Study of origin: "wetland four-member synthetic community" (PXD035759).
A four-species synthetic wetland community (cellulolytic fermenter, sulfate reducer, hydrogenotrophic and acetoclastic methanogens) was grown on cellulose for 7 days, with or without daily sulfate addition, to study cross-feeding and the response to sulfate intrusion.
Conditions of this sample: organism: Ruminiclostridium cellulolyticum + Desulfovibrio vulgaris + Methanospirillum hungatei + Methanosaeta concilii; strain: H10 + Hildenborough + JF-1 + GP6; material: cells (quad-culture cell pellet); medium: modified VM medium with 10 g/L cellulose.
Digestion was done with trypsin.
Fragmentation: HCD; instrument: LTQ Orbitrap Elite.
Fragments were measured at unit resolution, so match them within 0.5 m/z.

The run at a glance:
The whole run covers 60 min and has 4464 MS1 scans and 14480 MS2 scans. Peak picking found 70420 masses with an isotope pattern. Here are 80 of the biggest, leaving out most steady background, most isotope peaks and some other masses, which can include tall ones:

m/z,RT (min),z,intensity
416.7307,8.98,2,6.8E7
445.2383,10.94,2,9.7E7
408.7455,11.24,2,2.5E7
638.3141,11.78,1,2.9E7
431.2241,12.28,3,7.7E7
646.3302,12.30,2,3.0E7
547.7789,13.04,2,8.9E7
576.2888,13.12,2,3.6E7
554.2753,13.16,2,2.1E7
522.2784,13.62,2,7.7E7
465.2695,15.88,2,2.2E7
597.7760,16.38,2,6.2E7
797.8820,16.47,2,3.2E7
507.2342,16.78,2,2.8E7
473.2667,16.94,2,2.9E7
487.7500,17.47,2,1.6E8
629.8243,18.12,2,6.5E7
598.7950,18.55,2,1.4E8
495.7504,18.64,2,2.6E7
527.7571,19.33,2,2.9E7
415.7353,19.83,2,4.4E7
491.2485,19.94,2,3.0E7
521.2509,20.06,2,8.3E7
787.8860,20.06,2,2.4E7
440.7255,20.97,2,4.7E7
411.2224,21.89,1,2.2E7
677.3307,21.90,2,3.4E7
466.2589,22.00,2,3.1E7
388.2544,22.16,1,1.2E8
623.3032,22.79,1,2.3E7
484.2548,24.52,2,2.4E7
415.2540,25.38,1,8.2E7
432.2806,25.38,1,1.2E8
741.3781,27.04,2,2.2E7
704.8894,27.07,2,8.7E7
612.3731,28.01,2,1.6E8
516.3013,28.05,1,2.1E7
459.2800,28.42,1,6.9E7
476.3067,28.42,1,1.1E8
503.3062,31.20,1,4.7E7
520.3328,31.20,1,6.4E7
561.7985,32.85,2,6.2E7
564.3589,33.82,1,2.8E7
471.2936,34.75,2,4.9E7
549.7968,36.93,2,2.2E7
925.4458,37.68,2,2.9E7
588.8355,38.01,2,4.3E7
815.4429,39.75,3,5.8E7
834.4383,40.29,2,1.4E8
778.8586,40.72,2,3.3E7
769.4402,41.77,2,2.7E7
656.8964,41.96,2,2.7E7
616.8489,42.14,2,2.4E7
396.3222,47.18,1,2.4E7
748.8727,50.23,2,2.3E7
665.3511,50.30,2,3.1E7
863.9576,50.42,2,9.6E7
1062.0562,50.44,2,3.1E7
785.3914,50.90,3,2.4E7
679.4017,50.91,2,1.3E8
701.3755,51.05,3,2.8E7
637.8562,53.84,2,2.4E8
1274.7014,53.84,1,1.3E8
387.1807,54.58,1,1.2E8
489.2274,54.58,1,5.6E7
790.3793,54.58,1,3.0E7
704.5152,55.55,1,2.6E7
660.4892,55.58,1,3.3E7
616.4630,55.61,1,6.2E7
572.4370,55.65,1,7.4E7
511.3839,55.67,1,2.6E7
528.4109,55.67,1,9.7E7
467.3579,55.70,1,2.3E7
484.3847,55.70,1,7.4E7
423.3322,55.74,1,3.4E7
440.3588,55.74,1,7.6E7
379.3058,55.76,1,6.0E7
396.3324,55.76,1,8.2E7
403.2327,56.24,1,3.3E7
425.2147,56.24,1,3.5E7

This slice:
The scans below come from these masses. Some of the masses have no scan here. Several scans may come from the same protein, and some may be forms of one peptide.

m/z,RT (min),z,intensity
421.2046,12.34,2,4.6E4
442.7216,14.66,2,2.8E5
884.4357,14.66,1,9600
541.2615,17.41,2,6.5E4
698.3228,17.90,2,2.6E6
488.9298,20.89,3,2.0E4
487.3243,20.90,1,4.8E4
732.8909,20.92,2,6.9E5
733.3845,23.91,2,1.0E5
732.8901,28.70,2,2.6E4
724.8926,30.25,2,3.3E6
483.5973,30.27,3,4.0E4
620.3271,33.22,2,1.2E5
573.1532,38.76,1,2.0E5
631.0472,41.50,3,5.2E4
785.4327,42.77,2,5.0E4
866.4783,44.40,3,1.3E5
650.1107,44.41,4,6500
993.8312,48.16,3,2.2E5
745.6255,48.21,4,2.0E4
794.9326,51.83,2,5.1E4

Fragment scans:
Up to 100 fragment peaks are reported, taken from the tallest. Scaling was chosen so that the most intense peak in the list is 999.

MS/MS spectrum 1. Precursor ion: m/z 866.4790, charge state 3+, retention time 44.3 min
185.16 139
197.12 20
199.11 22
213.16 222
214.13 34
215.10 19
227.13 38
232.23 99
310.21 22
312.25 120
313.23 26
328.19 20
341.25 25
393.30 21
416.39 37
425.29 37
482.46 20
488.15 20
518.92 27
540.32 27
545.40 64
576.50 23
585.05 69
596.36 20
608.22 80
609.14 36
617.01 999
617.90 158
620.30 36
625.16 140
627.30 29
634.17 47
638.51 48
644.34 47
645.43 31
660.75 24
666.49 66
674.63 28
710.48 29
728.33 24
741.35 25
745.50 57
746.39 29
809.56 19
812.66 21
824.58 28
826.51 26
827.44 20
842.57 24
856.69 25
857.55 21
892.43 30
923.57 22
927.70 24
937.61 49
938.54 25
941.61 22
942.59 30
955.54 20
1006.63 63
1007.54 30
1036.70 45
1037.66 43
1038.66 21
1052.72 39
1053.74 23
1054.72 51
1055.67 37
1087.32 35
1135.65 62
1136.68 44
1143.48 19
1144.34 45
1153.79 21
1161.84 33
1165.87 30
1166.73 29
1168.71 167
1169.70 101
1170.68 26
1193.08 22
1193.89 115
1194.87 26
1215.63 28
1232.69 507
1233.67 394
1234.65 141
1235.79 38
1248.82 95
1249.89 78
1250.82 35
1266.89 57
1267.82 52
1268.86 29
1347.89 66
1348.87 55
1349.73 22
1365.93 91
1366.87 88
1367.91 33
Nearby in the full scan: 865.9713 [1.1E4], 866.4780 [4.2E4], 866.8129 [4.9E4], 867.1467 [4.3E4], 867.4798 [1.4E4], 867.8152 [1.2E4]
Best hit: VIVIDSTKPVLTVPENM(ox)TVEAIGR (confidence 98%)
Protein: Type 3a cellulose-binding domain protein (Ccel_1491, B8I218)
Fragment annotation: 185.16 a2, 213.16 b2, 232.23 y2, 312.25 b3, 416.39 y4, 545.40 y5, 617.01 y11(2+), 625.16 b12-H2O(2+), 666.49 y12(2+), 710.48 b7-H2O, 745.50 y7, 746.39 y7 iso1, 856.69 b8, 1006.63 y9, 1007.54 y9 iso1, 1052.72 b10, 1053.74 b10 iso1, 1087.32 y20(2+), 1135.65 y10, 1136.68 y10 iso1, 1165.87 b11, 1215.63 y11-NH3, 1232.69 y11, 1233.67 y11 iso1, 1248.82 b12-H2O, 1266.89 b12, 1267.82 b12 iso1, 1347.89 b13-H2O, 1365.93 b13, 1366.87 b13 iso1

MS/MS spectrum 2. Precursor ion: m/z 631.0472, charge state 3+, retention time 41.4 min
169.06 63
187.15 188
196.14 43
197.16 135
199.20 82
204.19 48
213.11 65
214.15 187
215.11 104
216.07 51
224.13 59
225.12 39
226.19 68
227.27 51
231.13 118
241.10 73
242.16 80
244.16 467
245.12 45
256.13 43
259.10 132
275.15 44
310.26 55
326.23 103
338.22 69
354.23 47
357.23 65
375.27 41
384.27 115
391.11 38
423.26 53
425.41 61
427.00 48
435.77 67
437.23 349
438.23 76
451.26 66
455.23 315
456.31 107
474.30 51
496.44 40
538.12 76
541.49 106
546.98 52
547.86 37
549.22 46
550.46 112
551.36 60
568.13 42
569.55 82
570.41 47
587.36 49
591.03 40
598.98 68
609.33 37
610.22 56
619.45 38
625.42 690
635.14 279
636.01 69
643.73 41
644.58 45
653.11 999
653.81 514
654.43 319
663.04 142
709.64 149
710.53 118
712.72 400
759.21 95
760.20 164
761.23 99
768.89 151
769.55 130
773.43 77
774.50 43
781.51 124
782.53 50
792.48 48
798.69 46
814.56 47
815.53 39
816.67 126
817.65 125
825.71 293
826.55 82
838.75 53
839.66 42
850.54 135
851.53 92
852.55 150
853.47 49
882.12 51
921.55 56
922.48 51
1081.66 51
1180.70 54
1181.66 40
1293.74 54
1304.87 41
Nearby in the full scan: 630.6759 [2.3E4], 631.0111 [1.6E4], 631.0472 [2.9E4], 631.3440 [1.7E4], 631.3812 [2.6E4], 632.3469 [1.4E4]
Best hit: QIIIVQDTKAPDLVIPK (confidence 99%)
Protein: Type 3a cellulose-binding domain protein (Ccel_1491, B8I218)
Fragment annotation: 214.15 a2, 224.13 b2-H2O, 226.19 y2-H2O, 242.16 b2, 244.16 y2, 338.22 b3-NH3, 357.23 y3, 427.00 y8(2+), 541.49 y10(2+), 550.46 b5-NH3, 569.55 y5, 598.98 y11(2+), 625.42 p-H2O(3+), 653.11 b12-H2O(2+), 663.04 y12(2+), 709.64 b13-H2O(2+), 712.72 y13(2+), 759.21 b14-H2O(2+), 768.89 y14(2+), 781.51 y7, 782.53 y7 iso1, 792.48 b7-H2O, 825.71 y15(2+), 852.55 y8, 853.47 y8 iso1, 882.12 y16(2+), 1081.66 y10

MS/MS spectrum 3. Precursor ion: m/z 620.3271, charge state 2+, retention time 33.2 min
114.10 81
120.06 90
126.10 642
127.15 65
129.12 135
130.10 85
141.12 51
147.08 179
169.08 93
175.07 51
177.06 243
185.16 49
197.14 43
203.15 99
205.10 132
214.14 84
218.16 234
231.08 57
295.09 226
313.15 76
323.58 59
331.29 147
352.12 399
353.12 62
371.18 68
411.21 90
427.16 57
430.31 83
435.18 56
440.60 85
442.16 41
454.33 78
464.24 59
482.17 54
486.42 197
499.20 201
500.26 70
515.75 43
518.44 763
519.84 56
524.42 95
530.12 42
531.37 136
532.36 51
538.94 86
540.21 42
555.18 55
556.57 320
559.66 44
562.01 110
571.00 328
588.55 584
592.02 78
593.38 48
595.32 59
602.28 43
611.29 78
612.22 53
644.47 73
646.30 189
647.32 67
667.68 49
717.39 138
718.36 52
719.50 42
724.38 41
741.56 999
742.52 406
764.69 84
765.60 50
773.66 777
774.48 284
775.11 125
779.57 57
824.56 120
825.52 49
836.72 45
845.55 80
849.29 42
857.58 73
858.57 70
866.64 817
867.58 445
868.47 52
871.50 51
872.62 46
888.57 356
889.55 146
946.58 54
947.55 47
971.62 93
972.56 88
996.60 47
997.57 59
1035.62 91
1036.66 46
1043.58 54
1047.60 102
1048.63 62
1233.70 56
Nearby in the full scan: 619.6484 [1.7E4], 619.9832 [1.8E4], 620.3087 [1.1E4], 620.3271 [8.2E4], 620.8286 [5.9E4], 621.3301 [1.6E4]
Best hit: GFM(ox)M(ox)PLTVIAK (confidence 99%)
Protein: Type 3a cellulose-binding domain protein (Ccel_1491, B8I218)
Fragment annotation: 120.06 imm(F), 129.12 y1-H2O, 147.08 y1, 177.06 a2, 205.10 b2, 218.16 y2, 313.15 y3-H2O, 331.29 y3, 352.12 b3, 353.12 b3 iso1, 430.31 y4, 499.20 b4, 500.26 b4 iso1, 518.44 y9(2+), 531.37 y5, 532.36 y5 iso1, 644.47 y6, 741.56 y7, 742.52 y7 iso1, 871.50 y8-NH3, 888.57 y8, 889.55 y8 iso1, 1035.62 y9, 1036.66 y9 iso1

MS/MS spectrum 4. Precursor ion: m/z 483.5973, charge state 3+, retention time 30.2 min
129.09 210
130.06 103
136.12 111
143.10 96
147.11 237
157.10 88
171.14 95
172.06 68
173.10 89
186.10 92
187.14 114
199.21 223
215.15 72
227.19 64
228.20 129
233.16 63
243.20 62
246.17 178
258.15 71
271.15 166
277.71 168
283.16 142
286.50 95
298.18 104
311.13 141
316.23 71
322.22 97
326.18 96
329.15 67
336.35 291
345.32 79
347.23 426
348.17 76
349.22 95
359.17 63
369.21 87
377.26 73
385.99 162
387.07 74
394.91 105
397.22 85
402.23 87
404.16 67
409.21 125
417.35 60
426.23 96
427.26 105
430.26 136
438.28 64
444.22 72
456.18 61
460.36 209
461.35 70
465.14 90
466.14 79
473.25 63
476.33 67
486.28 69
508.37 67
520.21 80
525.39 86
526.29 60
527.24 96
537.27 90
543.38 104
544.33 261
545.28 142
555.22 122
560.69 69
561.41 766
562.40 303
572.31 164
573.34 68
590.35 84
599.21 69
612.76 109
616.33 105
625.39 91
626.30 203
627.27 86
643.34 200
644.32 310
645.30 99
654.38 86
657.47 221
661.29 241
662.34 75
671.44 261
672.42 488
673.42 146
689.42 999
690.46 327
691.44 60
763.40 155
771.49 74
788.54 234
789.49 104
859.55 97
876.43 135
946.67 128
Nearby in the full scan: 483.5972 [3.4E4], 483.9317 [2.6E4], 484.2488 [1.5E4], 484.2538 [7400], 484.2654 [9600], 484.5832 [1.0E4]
Best hit: VGNMTSAVQTITVK (confidence 99%)
Protein: Type 3a cellulose-binding domain protein (Ccel_1491, B8I218)
Fragment annotation: 129.09 a2 or y1-H2O, 147.11 y1, 157.10 b2, 228.20 y2-H2O, 243.20 a3, 246.17 y2, 271.15 b3, 329.15 y3-H2O, 345.32 y6(2+), 347.23 y3, 394.91 y7(2+), 402.23 b4, 430.26 y8(2+), 460.36 y4, 461.35 y4 iso1, 544.33 y5-NH3, 561.41 y5, 562.40 y5 iso1, 661.29 b7, 662.34 b7 iso1, 671.44 y6-H2O, 672.42 y6-NH3, 673.42 y6-NH3 iso1, 689.42 y6, 690.46 y6 iso1, 771.49 y7-NH3, 788.54 y7, 789.49 y7 iso1, 859.55 y8

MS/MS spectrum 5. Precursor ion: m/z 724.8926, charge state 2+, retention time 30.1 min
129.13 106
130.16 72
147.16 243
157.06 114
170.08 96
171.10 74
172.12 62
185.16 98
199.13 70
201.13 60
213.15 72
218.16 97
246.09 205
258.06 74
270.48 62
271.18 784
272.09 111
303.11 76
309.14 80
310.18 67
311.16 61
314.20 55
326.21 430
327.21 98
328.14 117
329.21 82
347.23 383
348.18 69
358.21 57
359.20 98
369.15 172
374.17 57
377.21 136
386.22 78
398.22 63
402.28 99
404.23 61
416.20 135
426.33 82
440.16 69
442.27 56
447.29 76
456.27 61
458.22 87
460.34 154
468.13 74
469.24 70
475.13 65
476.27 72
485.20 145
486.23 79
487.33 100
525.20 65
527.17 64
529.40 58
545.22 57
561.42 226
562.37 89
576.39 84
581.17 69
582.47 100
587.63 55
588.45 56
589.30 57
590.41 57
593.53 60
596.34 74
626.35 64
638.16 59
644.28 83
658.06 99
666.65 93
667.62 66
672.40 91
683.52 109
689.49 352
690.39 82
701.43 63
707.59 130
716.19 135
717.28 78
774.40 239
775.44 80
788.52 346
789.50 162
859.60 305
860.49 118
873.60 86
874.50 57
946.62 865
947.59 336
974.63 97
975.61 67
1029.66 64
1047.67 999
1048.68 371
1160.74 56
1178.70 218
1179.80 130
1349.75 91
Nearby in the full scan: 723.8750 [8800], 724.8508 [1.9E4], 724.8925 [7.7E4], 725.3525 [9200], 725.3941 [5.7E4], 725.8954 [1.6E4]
Same neutral mass as scan 4, in a different charge state and at about the same time. Shared peaks include scan 4's y1, y2, y3, y4, y5, y6, y7 and y8.
Best hit: VGNMTSAVQTITVK (confidence 99%)
Protein: Type 3a cellulose-binding domain protein (Ccel_1491, B8I218)
Fragment annotation: 129.13 a2 or y1-H2O, 147.16 y1, 157.06 b2, 246.09 y2, 271.18 b3, 347.23 y3, 374.17 a4, 402.28 b4, 442.27 y4-H2O, 460.34 y4, 485.20 b5-H2O, 561.42 y5, 562.37 y5 iso1, 644.28 b7-NH3, 672.40 y6-NH3, 689.49 y6, 690.39 y6 iso1, 716.19 p-H2O(2+), 788.52 y7, 789.50 y7 iso1, 859.60 y8, 860.49 y8 iso1, 946.62 y9, 947.59 y9 iso1, 1029.66 y10-H2O, 1047.67 y10, 1048.68 y10 iso1, 1160.74 y11-H2O, 1178.70 y11, 1179.80 y11 iso1, 1349.75 y13

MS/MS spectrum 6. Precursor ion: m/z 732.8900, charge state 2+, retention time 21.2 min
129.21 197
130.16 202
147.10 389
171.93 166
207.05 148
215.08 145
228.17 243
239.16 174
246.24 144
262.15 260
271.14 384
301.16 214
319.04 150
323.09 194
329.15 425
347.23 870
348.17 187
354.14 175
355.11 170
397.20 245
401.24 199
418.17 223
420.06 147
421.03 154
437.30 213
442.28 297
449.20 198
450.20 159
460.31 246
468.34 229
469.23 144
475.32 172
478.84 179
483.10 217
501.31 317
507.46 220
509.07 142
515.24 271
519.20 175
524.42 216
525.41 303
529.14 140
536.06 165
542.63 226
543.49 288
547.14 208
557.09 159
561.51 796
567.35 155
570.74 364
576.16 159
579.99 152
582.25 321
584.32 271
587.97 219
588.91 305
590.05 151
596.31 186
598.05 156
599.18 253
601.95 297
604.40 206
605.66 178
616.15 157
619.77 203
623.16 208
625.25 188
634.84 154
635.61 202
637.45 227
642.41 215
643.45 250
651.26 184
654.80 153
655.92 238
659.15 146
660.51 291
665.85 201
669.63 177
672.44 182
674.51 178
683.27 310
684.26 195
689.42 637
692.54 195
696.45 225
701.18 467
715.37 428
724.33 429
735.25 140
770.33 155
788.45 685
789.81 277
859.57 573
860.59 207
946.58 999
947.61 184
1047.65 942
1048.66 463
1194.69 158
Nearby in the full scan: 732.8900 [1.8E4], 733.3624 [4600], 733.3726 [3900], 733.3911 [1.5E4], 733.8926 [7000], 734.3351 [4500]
Compared with scan 5, this peptide measures about 15.99 Da heavier. Recurring here: scan 5's y3, y4, y5, y6, y7, y8, y9 and y10. Shifted by that mass: scan 5's b4 to 418.17, y11 to 1194.69.
Best hit: VGNM(ox)TSAVQTITVK (confidence 99%)
Protein: Type 3a cellulose-binding domain protein (Ccel_1491, B8I218)
Fragment annotation: 129.21 a2 or y1-H2O, 147.10 y1, 228.17 y2-H2O, 246.24 y2, 271.14 b3, 347.23 y3, 401.24 b4-NH3, 418.17 b4, 442.28 y4-H2O, 460.31 y4, 501.31 b5-H2O, 519.20 b5, 524.42 y10(2+), 561.51 y5, 598.05 y11(2+), 654.80 y12(2+), 672.44 y6-NH3, 683.27 y13(2+), 689.42 y6, 724.33 p-H2O(2+), 788.45 y7, 859.57 y8, 860.59 y8 iso1, 946.58 y9, 947.61 y9 iso1, 1047.65 y10, 1048.66 y10 iso1, 1194.69 y11

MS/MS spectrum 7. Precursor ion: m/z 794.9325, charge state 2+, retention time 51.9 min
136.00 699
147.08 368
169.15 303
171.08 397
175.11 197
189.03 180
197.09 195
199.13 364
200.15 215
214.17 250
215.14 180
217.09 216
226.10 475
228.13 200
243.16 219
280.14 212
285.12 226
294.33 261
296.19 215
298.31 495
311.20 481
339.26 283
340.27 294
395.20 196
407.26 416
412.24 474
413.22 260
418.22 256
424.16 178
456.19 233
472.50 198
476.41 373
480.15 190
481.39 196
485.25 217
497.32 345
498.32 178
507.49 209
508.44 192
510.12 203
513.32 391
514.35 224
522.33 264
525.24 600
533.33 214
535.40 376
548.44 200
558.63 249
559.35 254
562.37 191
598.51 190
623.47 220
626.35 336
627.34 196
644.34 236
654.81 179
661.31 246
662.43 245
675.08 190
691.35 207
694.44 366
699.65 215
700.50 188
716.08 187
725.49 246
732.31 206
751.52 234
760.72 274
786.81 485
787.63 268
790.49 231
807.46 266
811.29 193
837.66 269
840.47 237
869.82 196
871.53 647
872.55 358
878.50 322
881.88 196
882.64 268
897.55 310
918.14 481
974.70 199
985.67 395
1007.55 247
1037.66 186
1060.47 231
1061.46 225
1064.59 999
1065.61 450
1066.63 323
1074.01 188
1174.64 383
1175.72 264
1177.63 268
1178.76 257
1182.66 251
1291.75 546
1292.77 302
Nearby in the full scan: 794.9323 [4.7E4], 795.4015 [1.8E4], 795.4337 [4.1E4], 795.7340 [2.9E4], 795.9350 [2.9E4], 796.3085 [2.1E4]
Best hit: TPVNIGQ(deam)ALATDIFK (confidence 98%)
Protein: Type 3a cellulose-binding domain protein (Ccel_1491, B8I218)
Fragment annotation: 147.08 y1, 171.08 a2, 199.13 b2, 280.14 b3-H2O, 294.33 y2, 298.31 b3, 395.20 b4-NH3, 407.26 y3, 412.24 b4, 497.32 a5, 522.33 y4, 525.24 b5, 623.47 y5, 694.44 y6, 790.49 y7-NH3, 807.46 y7, 878.50 y8, 1007.55 y9, 1064.59 y10, 1065.61 y10 iso1, 1177.63 y11, 1182.66 b12, 1291.75 y12, 1292.77 y12 iso1

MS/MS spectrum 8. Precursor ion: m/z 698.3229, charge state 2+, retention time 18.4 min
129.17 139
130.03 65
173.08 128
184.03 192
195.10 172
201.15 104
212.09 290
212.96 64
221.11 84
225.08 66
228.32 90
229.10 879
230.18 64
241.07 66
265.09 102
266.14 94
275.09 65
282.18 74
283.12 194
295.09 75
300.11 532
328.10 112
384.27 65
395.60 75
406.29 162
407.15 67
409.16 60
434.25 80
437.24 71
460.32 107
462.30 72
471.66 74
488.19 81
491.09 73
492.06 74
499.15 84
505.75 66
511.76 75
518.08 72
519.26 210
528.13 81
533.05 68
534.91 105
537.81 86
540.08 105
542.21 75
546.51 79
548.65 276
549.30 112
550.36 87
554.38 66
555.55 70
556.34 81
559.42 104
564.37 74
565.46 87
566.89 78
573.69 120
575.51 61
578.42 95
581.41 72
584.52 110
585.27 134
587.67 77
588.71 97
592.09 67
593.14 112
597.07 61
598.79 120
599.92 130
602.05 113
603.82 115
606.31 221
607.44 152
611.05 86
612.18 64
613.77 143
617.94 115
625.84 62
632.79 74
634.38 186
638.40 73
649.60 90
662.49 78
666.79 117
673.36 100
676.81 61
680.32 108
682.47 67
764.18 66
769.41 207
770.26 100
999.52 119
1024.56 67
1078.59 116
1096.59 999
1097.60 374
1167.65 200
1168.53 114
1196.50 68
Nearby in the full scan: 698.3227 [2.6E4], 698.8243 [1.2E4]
Best hit: NNAPDDYSIGTTK (confidence 99%)
Protein: Type 3a cellulose-binding domain protein (Ccel_1491, B8I218)
Fragment annotation: 129.17 y1-H2O, 201.15 a2, 212.09 b2-NH3, 229.10 b2, 282.18 b3-H2O, 283.12 b3-NH3, 300.11 b3, 406.29 y4, 519.26 y5, 584.52 y11(2+), 606.31 y6, 769.41 y7, 770.26 y7 iso1, 999.52 y9, 1096.59 y10, 1097.60 y10 iso1, 1167.65 y11, 1168.53 y11 iso1

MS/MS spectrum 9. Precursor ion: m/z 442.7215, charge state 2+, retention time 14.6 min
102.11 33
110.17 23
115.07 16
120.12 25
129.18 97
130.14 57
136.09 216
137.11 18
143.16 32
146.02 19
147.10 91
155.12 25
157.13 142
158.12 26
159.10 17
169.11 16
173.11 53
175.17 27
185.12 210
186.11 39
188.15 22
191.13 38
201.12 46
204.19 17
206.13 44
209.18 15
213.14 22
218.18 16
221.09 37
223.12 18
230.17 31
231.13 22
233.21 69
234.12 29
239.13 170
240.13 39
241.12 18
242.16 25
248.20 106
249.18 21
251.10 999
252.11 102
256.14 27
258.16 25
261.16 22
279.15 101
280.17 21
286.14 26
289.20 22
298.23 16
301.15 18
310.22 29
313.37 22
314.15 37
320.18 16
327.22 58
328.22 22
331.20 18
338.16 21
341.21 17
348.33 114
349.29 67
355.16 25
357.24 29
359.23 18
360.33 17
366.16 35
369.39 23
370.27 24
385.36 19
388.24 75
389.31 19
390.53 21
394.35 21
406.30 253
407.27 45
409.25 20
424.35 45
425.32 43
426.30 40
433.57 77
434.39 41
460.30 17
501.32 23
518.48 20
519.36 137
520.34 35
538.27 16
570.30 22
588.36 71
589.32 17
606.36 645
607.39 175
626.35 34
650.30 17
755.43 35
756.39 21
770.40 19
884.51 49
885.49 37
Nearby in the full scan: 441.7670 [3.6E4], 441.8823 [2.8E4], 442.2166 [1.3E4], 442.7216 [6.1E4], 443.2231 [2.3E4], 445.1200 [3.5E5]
Against scan 8, the neutral mass is about 511.20 Da lighter. Shared peaks include that scan's y4, y5 and y6.
Best hit: DYSIGTTK (confidence 99%)
Protein: Type 3a cellulose-binding domain protein (Ccel_1491, B8I218)
Fragment annotation: 129.18 y1-H2O, 136.09 imm(Y), 147.10 y1, 230.17 y2-H2O, 248.20 y2, 251.10 a2, 261.16 b2-H2O, 279.15 b2, 338.16 a3, 349.29 y3, 366.16 b3, 388.24 y4-H2O, 406.30 y4, 407.27 y4 iso1, 501.32 y5-H2O, 519.36 y5, 520.34 y5 iso1, 588.36 y6-H2O, 606.36 y6, 607.39 y6 iso1

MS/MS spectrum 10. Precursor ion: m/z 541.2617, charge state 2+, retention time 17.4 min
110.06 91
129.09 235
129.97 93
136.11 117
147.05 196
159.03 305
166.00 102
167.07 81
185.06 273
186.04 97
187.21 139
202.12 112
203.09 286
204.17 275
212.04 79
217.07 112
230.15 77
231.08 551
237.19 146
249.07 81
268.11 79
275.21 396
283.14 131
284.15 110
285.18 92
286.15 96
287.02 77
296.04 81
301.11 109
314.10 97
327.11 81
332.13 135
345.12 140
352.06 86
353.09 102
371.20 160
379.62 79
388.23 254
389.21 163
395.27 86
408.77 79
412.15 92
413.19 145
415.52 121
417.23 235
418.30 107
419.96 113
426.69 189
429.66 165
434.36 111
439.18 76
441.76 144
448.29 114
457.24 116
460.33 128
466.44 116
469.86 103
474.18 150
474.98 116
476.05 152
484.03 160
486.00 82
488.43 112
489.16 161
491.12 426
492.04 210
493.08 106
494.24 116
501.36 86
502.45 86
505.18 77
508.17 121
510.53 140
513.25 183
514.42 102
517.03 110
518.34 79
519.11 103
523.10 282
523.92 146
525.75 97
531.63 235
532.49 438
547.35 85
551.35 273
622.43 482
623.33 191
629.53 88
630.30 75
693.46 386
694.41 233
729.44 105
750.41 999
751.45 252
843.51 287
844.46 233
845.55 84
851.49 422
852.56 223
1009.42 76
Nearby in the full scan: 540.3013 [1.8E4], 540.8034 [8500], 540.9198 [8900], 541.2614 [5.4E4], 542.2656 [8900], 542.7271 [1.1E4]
Best hit: DDTGAAYIAGK (confidence 99%)
Protein: Type 3a cellulose-binding domain protein (Ccel_1491, B8I218)
Fragment annotation: 129.09 y1-H2O, 136.11 imm(Y), 147.05 y1, 203.09 a2, 204.17 y2, 231.08 b2, 275.21 y3, 314.10 b3-H2O, 332.13 b3, 371.20 b4-H2O or y4-NH3, 388.23 y4, 389.21 b4, 513.25 b6-H2O, 532.49 p-H2O(2+), 551.35 y5, 622.43 y6, 623.33 y6 iso1, 693.46 y7, 750.41 y8, 751.45 y8 iso1, 851.49 y9, 852.56 y9 iso1

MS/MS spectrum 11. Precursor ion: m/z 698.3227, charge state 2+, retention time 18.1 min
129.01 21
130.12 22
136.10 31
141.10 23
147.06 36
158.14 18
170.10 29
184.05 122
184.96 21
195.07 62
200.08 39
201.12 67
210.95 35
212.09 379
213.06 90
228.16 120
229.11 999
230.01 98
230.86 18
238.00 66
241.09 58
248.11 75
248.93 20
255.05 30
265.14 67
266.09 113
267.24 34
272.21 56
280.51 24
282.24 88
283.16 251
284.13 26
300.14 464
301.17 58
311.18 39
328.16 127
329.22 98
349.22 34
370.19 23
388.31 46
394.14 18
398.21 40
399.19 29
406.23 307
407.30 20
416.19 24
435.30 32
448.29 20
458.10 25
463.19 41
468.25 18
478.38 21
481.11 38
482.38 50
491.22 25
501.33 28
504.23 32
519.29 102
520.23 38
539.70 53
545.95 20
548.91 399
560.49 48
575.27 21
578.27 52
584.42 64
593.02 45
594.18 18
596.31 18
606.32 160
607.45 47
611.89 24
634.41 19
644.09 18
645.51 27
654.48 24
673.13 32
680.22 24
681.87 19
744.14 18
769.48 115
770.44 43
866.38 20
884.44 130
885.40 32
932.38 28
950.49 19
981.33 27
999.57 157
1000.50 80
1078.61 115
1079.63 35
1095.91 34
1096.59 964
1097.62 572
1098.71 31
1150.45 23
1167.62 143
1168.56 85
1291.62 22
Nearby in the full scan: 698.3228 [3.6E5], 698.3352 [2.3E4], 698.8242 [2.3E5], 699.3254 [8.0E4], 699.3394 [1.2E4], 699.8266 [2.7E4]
Same precursor as scan 8 and at about the same time. The peaks in common include that scan's y4, y5, y6, y7, y9, y10, y11 and y11(2+).
Best hit: NNAPDDYSIGTTK (confidence 99%)
Protein: Type 3a cellulose-binding domain protein (Ccel_1491, B8I218)
Fragment annotation: 130.12 y1-NH3, 136.10 imm(Y), 147.06 y1, 201.12 a2, 212.09 b2-NH3, 229.11 b2, 248.11 y2, 272.21 a3, 282.24 b3-H2O, 283.16 b3-NH3, 300.14 b3, 349.22 y3, 388.31 y4-H2O, 406.23 y4, 407.30 y4 iso1, 501.33 y5-H2O, 519.29 y5, 520.23 y5 iso1, 548.91 y10(2+), 584.42 y11(2+), 606.32 y6, 607.45 y6 iso1, 769.48 y7, 770.44 y7 iso1, 884.44 y8, 885.40 y8 iso1, 999.57 y9, 1000.50 y9 iso1, 1078.61 y10-H2O, 1079.63 y10-H2O iso1, 1096.59 y10, 1097.62 y10 iso1, 1150.45 y11-NH3, 1167.62 y11, 1168.56 y11 iso1

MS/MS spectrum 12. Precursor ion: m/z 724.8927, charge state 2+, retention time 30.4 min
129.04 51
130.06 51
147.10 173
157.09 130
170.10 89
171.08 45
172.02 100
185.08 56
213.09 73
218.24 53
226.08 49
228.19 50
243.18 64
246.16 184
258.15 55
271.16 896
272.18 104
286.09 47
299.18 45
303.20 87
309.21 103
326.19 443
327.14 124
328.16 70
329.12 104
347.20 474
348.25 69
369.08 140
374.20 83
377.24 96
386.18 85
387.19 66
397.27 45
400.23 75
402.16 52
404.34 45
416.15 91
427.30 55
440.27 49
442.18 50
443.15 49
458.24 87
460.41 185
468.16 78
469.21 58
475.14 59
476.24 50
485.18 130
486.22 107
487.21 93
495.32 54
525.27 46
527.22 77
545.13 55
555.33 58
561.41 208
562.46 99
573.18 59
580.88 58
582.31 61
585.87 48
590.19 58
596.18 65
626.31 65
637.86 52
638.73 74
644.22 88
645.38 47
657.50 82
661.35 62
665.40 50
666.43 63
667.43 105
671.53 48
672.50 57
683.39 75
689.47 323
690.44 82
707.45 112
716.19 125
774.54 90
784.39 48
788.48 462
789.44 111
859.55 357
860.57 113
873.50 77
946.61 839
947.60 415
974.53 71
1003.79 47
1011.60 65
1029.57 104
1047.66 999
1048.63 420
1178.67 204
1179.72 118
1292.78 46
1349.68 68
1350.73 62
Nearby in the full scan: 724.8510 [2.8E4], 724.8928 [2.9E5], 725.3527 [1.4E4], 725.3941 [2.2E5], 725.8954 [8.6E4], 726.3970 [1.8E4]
The same precursor as scan 5 and at about the same time. Shared peaks include that scan's y5, y6, y7, y8, y9, y10, y11 and y13.
Best hit: VGNMTSAVQTITVK (confidence 99%)
Protein: Type 3a cellulose-binding domain protein (Ccel_1491, B8I218)
Fragment annotation: 147.10 y1, 157.09 b2, 228.19 y2-H2O, 243.18 a3, 246.16 y2, 271.16 b3, 347.20 y3, 374.20 a4, 402.16 b4, 460.41 y4, 485.18 b5-H2O, 561.41 y5, 562.46 y5 iso1, 573.18 b6-NH3, 590.19 b6, 644.22 b7-NH3, 645.38 b7-NH3 iso1, 661.35 b7, 672.50 y6-NH3, 689.47 y6, 690.44 y6 iso1, 716.19 p-H2O(2+), 788.48 y7, 789.44 y7 iso1, 859.55 y8, 860.57 y8 iso1, 946.61 y9, 947.60 y9 iso1, 1029.57 y10-H2O, 1047.66 y10, 1048.63 y10 iso1, 1178.67 y11, 1179.72 y11 iso1, 1292.78 y12, 1349.68 y13, 1350.73 y13 iso1

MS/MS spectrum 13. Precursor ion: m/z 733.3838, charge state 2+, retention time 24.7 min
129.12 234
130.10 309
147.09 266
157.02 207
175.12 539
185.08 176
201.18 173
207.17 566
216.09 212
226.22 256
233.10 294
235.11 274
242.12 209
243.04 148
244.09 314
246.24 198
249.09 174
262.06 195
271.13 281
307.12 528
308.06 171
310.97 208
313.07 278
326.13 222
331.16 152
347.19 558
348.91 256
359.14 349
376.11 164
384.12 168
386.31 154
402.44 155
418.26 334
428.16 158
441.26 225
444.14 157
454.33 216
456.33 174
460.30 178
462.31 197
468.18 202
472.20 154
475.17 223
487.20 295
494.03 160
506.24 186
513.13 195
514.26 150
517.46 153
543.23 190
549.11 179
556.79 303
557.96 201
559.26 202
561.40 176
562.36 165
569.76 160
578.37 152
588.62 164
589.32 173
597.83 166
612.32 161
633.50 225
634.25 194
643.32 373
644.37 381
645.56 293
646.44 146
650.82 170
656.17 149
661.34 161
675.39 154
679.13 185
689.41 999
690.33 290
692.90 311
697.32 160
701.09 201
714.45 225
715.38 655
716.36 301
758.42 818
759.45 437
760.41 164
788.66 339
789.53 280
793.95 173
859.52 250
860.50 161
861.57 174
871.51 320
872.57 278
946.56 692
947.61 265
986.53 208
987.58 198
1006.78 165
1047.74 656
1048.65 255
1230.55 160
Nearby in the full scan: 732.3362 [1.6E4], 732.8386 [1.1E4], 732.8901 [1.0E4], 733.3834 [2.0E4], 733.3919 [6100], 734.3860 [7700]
Best hit: VGNM(ox)TSAVQTITVK with an M+1 precursor (confidence 35%) / VGN(deam)M(ox)TSAVQTITVK (confidence 30%) / VGNM(ox)TSAVQ(deam)TITVK (confidence 20%)
Protein: Type 3a cellulose-binding domain protein (Ccel_1491, B8I218)
Fragment annotation, assuming the first: 129.12 a2 or y1-H2O, 147.09 y1, 157.02 b2, 246.24 y2, 271.13 b3, 347.19 y3, 418.26 b4, 460.30 y4, 561.40 y5, 578.37 a6, 589.32 b6-NH3, 689.41 y6, 690.33 y6 iso1, 758.42 b8-H2O, 759.45 b8-H2O iso1, 788.66 y7, 859.52 y8, 860.50 y8 iso1, 946.56 y9, 947.61 y9 iso1, 1047.74 y10, 1048.65 y10 iso1

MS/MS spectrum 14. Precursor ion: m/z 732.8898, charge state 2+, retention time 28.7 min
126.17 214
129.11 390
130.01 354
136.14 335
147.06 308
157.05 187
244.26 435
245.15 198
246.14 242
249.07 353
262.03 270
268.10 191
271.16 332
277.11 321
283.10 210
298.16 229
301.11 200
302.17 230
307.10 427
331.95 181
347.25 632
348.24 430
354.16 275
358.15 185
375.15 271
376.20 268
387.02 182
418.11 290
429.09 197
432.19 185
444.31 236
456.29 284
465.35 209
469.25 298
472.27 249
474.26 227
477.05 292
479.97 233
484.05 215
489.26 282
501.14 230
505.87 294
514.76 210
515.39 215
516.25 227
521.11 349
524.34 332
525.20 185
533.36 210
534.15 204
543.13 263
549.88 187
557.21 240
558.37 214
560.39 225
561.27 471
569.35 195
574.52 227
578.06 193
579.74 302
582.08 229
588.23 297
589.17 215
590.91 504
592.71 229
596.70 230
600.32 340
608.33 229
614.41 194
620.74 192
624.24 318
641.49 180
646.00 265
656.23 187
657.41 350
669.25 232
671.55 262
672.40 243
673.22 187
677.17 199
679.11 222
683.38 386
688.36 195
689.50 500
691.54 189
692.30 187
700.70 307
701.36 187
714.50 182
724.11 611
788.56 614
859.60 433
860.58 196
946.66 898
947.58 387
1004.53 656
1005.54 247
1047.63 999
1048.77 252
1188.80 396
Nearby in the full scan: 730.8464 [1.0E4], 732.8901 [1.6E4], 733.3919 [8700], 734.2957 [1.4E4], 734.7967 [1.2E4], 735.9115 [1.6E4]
Same precursor as scan 6, but 8 min later. Recurring here: scan 6's y5, y6, y7, y8, y9, y10, y10(2+) and y13(2+).
Best hit: VGNM(ox)TSAVQTITVK (confidence 99%)
Protein: Type 3a cellulose-binding domain protein (Ccel_1491, B8I218)
Fragment annotation: 129.11 a2, 147.06 y1, 157.05 b2, 246.14 y2, 271.16 b3, 347.25 y3, 418.11 b4, 524.34 y10(2+), 561.27 y5, 588.23 b6-H2O, 683.38 y13(2+), 689.50 y6, 724.11 p-H2O(2+), 788.56 y7, 859.60 y8, 860.58 y8 iso1, 946.66 y9, 947.58 y9 iso1, 1047.63 y10, 1048.77 y10 iso1

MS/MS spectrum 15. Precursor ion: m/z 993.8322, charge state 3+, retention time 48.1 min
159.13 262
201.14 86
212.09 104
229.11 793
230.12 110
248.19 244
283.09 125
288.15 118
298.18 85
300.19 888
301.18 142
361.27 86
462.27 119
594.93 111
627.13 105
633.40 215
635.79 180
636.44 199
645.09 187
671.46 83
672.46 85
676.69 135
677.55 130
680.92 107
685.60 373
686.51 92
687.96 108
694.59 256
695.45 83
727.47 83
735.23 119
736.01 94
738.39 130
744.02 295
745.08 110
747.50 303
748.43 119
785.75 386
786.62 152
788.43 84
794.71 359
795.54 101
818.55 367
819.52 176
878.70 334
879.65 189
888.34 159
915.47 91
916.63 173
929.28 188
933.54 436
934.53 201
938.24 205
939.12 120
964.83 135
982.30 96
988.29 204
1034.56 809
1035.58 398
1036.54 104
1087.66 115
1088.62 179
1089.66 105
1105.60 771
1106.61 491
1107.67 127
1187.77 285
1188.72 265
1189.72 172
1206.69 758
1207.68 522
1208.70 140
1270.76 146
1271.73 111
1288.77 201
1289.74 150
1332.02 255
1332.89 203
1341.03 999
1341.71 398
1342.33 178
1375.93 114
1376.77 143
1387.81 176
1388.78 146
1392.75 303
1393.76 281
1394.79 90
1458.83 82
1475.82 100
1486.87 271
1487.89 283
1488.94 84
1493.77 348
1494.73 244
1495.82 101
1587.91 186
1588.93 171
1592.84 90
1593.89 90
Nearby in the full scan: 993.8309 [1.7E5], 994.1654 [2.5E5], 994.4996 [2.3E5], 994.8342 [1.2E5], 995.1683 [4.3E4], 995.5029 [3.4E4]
Best hit: NNAPEAYRLGTTVVTWTATDANGNTITK (confidence 99%)
Protein: Type 3a cellulose-binding domain protein (Ccel_1491, B8I218)
Fragment annotation: 159.13 imm(W), 201.14 a2, 212.09 b2-NH3, 229.11 b2, 248.19 y2, 300.19 b3, 361.27 y3, 462.27 y4, 633.40 y6, 645.09 b12(2+), 694.59 b13(2+), 744.02 b14(2+), 747.50 y7, 748.43 y7 iso1, 794.71 b15(2+), 818.55 y8, 819.52 y8 iso1, 878.70 b16-H2O(2+), 933.54 y9, 934.53 y9 iso1, 938.24 b17(2+), 1034.56 y10, 1035.58 y10 iso1, 1088.62 y11-NH3, 1089.66 y11-NH3 iso1, 1105.60 y11, 1106.61 y11 iso1, 1187.77 b11, 1188.72 b11 iso1, 1206.69 y12, 1207.68 y12 iso1, 1288.77 b12, 1289.74 b12 iso1, 1341.03 y25(2+), 1387.81 b13, 1388.78 b13 iso1, 1392.75 y13, 1393.76 y13 iso1, 1475.82 y14-H2O, 1486.87 b14, 1487.89 b14 iso1, 1493.77 y14, 1494.73 y14 iso1, 1587.91 b15, 1588.93 b15 iso1, 1592.84 y15, 1593.89 y15 iso1

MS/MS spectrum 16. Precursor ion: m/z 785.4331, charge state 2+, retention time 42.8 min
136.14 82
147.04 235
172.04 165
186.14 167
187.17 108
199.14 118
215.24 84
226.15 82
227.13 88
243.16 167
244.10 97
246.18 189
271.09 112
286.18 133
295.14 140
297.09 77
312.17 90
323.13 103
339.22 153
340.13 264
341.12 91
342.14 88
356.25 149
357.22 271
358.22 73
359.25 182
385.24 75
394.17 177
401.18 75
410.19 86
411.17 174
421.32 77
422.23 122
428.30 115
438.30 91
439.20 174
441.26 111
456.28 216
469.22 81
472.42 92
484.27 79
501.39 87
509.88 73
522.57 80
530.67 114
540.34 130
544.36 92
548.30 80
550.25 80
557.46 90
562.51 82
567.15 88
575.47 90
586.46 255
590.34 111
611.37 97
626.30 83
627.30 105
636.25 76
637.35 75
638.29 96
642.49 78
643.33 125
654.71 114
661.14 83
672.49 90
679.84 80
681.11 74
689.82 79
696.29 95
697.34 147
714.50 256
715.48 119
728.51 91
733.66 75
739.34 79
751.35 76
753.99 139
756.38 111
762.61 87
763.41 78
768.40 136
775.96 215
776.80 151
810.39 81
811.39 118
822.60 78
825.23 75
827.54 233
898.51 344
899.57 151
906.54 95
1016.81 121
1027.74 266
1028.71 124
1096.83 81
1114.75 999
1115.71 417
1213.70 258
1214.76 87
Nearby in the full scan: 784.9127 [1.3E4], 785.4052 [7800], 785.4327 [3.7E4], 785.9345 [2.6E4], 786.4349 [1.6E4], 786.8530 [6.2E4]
Best hit: ANGNVSEALQNIIVK (confidence 99%)
Protein: Type 3a cellulose-binding domain protein (Ccel_1491, B8I218)
Fragment annotation: 147.04 y1, 186.14 b2, 215.24 a3, 226.15 b3-NH3, 243.16 b3, 246.18 y2, 339.22 b4-H2O, 340.13 b4-NH3, 357.22 b4, 358.22 b4 iso1, 359.25 y3, 428.30 a5, 438.30 b5-H2O, 439.20 b5-NH3, 456.28 b5, 472.42 y4, 586.46 y5, 714.50 y6, 715.48 y6 iso1, 827.54 y7, 898.51 y8, 899.57 y8 iso1, 1027.74 y9, 1028.71 y9 iso1, 1114.75 y10, 1115.71 y10 iso1, 1213.70 y11, 1214.76 y11 iso1

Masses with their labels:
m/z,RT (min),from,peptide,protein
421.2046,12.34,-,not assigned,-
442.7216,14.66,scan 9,DYSIGTTK,Type 3a cellulose-binding domain protein (B8I218)
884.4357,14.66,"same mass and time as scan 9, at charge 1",DYSIGTTK,Type 3a cellulose-binding domain protein (B8I218)
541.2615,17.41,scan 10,DDTGAAYIAGK,Type 3a cellulose-binding domain protein (B8I218)
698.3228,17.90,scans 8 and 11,NNAPDDYSIGTTK,Type 3a cellulose-binding domain protein (B8I218)
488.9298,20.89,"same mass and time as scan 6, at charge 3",VGNM(ox)TSAVQTITVK,Type 3a cellulose-binding domain protein (B8I218)
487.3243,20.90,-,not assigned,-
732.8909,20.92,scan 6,VGNM(ox)TSAVQTITVK,Type 3a cellulose-binding domain protein (B8I218)
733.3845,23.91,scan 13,VGNM(ox)TSAVQTITVK with an M+1 precursor (modification uncertain),Type 3a cellulose-binding domain protein (B8I218)
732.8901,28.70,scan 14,VGNM(ox)TSAVQTITVK,Type 3a cellulose-binding domain protein (B8I218)
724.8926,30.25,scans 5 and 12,VGNMTSAVQTITVK,Type 3a cellulose-binding domain protein (B8I218)
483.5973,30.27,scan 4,VGNMTSAVQTITVK,Type 3a cellulose-binding domain protein (B8I218)
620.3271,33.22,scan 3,GFM(ox)M(ox)PLTVIAK,Type 3a cellulose-binding domain protein (B8I218)
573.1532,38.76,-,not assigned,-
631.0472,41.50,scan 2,QIIIVQDTKAPDLVIPK,Type 3a cellulose-binding domain protein (B8I218)
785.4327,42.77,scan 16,ANGNVSEALQNIIVK,Type 3a cellulose-binding domain protein (B8I218)
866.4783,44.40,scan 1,VIVIDSTKPVLTVPENM(ox)TVEAIGR,Type 3a cellulose-binding domain protein (B8I218)
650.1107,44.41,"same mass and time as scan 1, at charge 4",VIVIDSTKPVLTVPENM(ox)TVEAIGR,Type 3a cellulose-binding domain protein (B8I218)
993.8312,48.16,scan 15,NNAPEAYRLGTTVVTWTATDANGNTITK,Type 3a cellulose-binding domain protein (B8I218)
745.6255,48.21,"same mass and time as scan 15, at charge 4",NNAPEAYRLGTTVVTWTATDANGNTITK,Type 3a cellulose-binding domain protein (B8I218)
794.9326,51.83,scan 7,TPVNIGQ(deam)ALATDIFK,Type 3a cellulose-binding domain protein (B8I218)

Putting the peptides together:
- Scans 1, 2, 3, 4, 5, 6, 7, 8, 9, 10, 11, 12, 13, 14, 15 and 16: 10 peptides of Type 3a cellulose-binding domain protein (Ccel_1491, B8I218). These scans cover residues 90-100, 210-220, 523-536, 608-631, 633-647, 681-697, 879-891, 1049-1063 and 1104-1131 of its 2344 residues.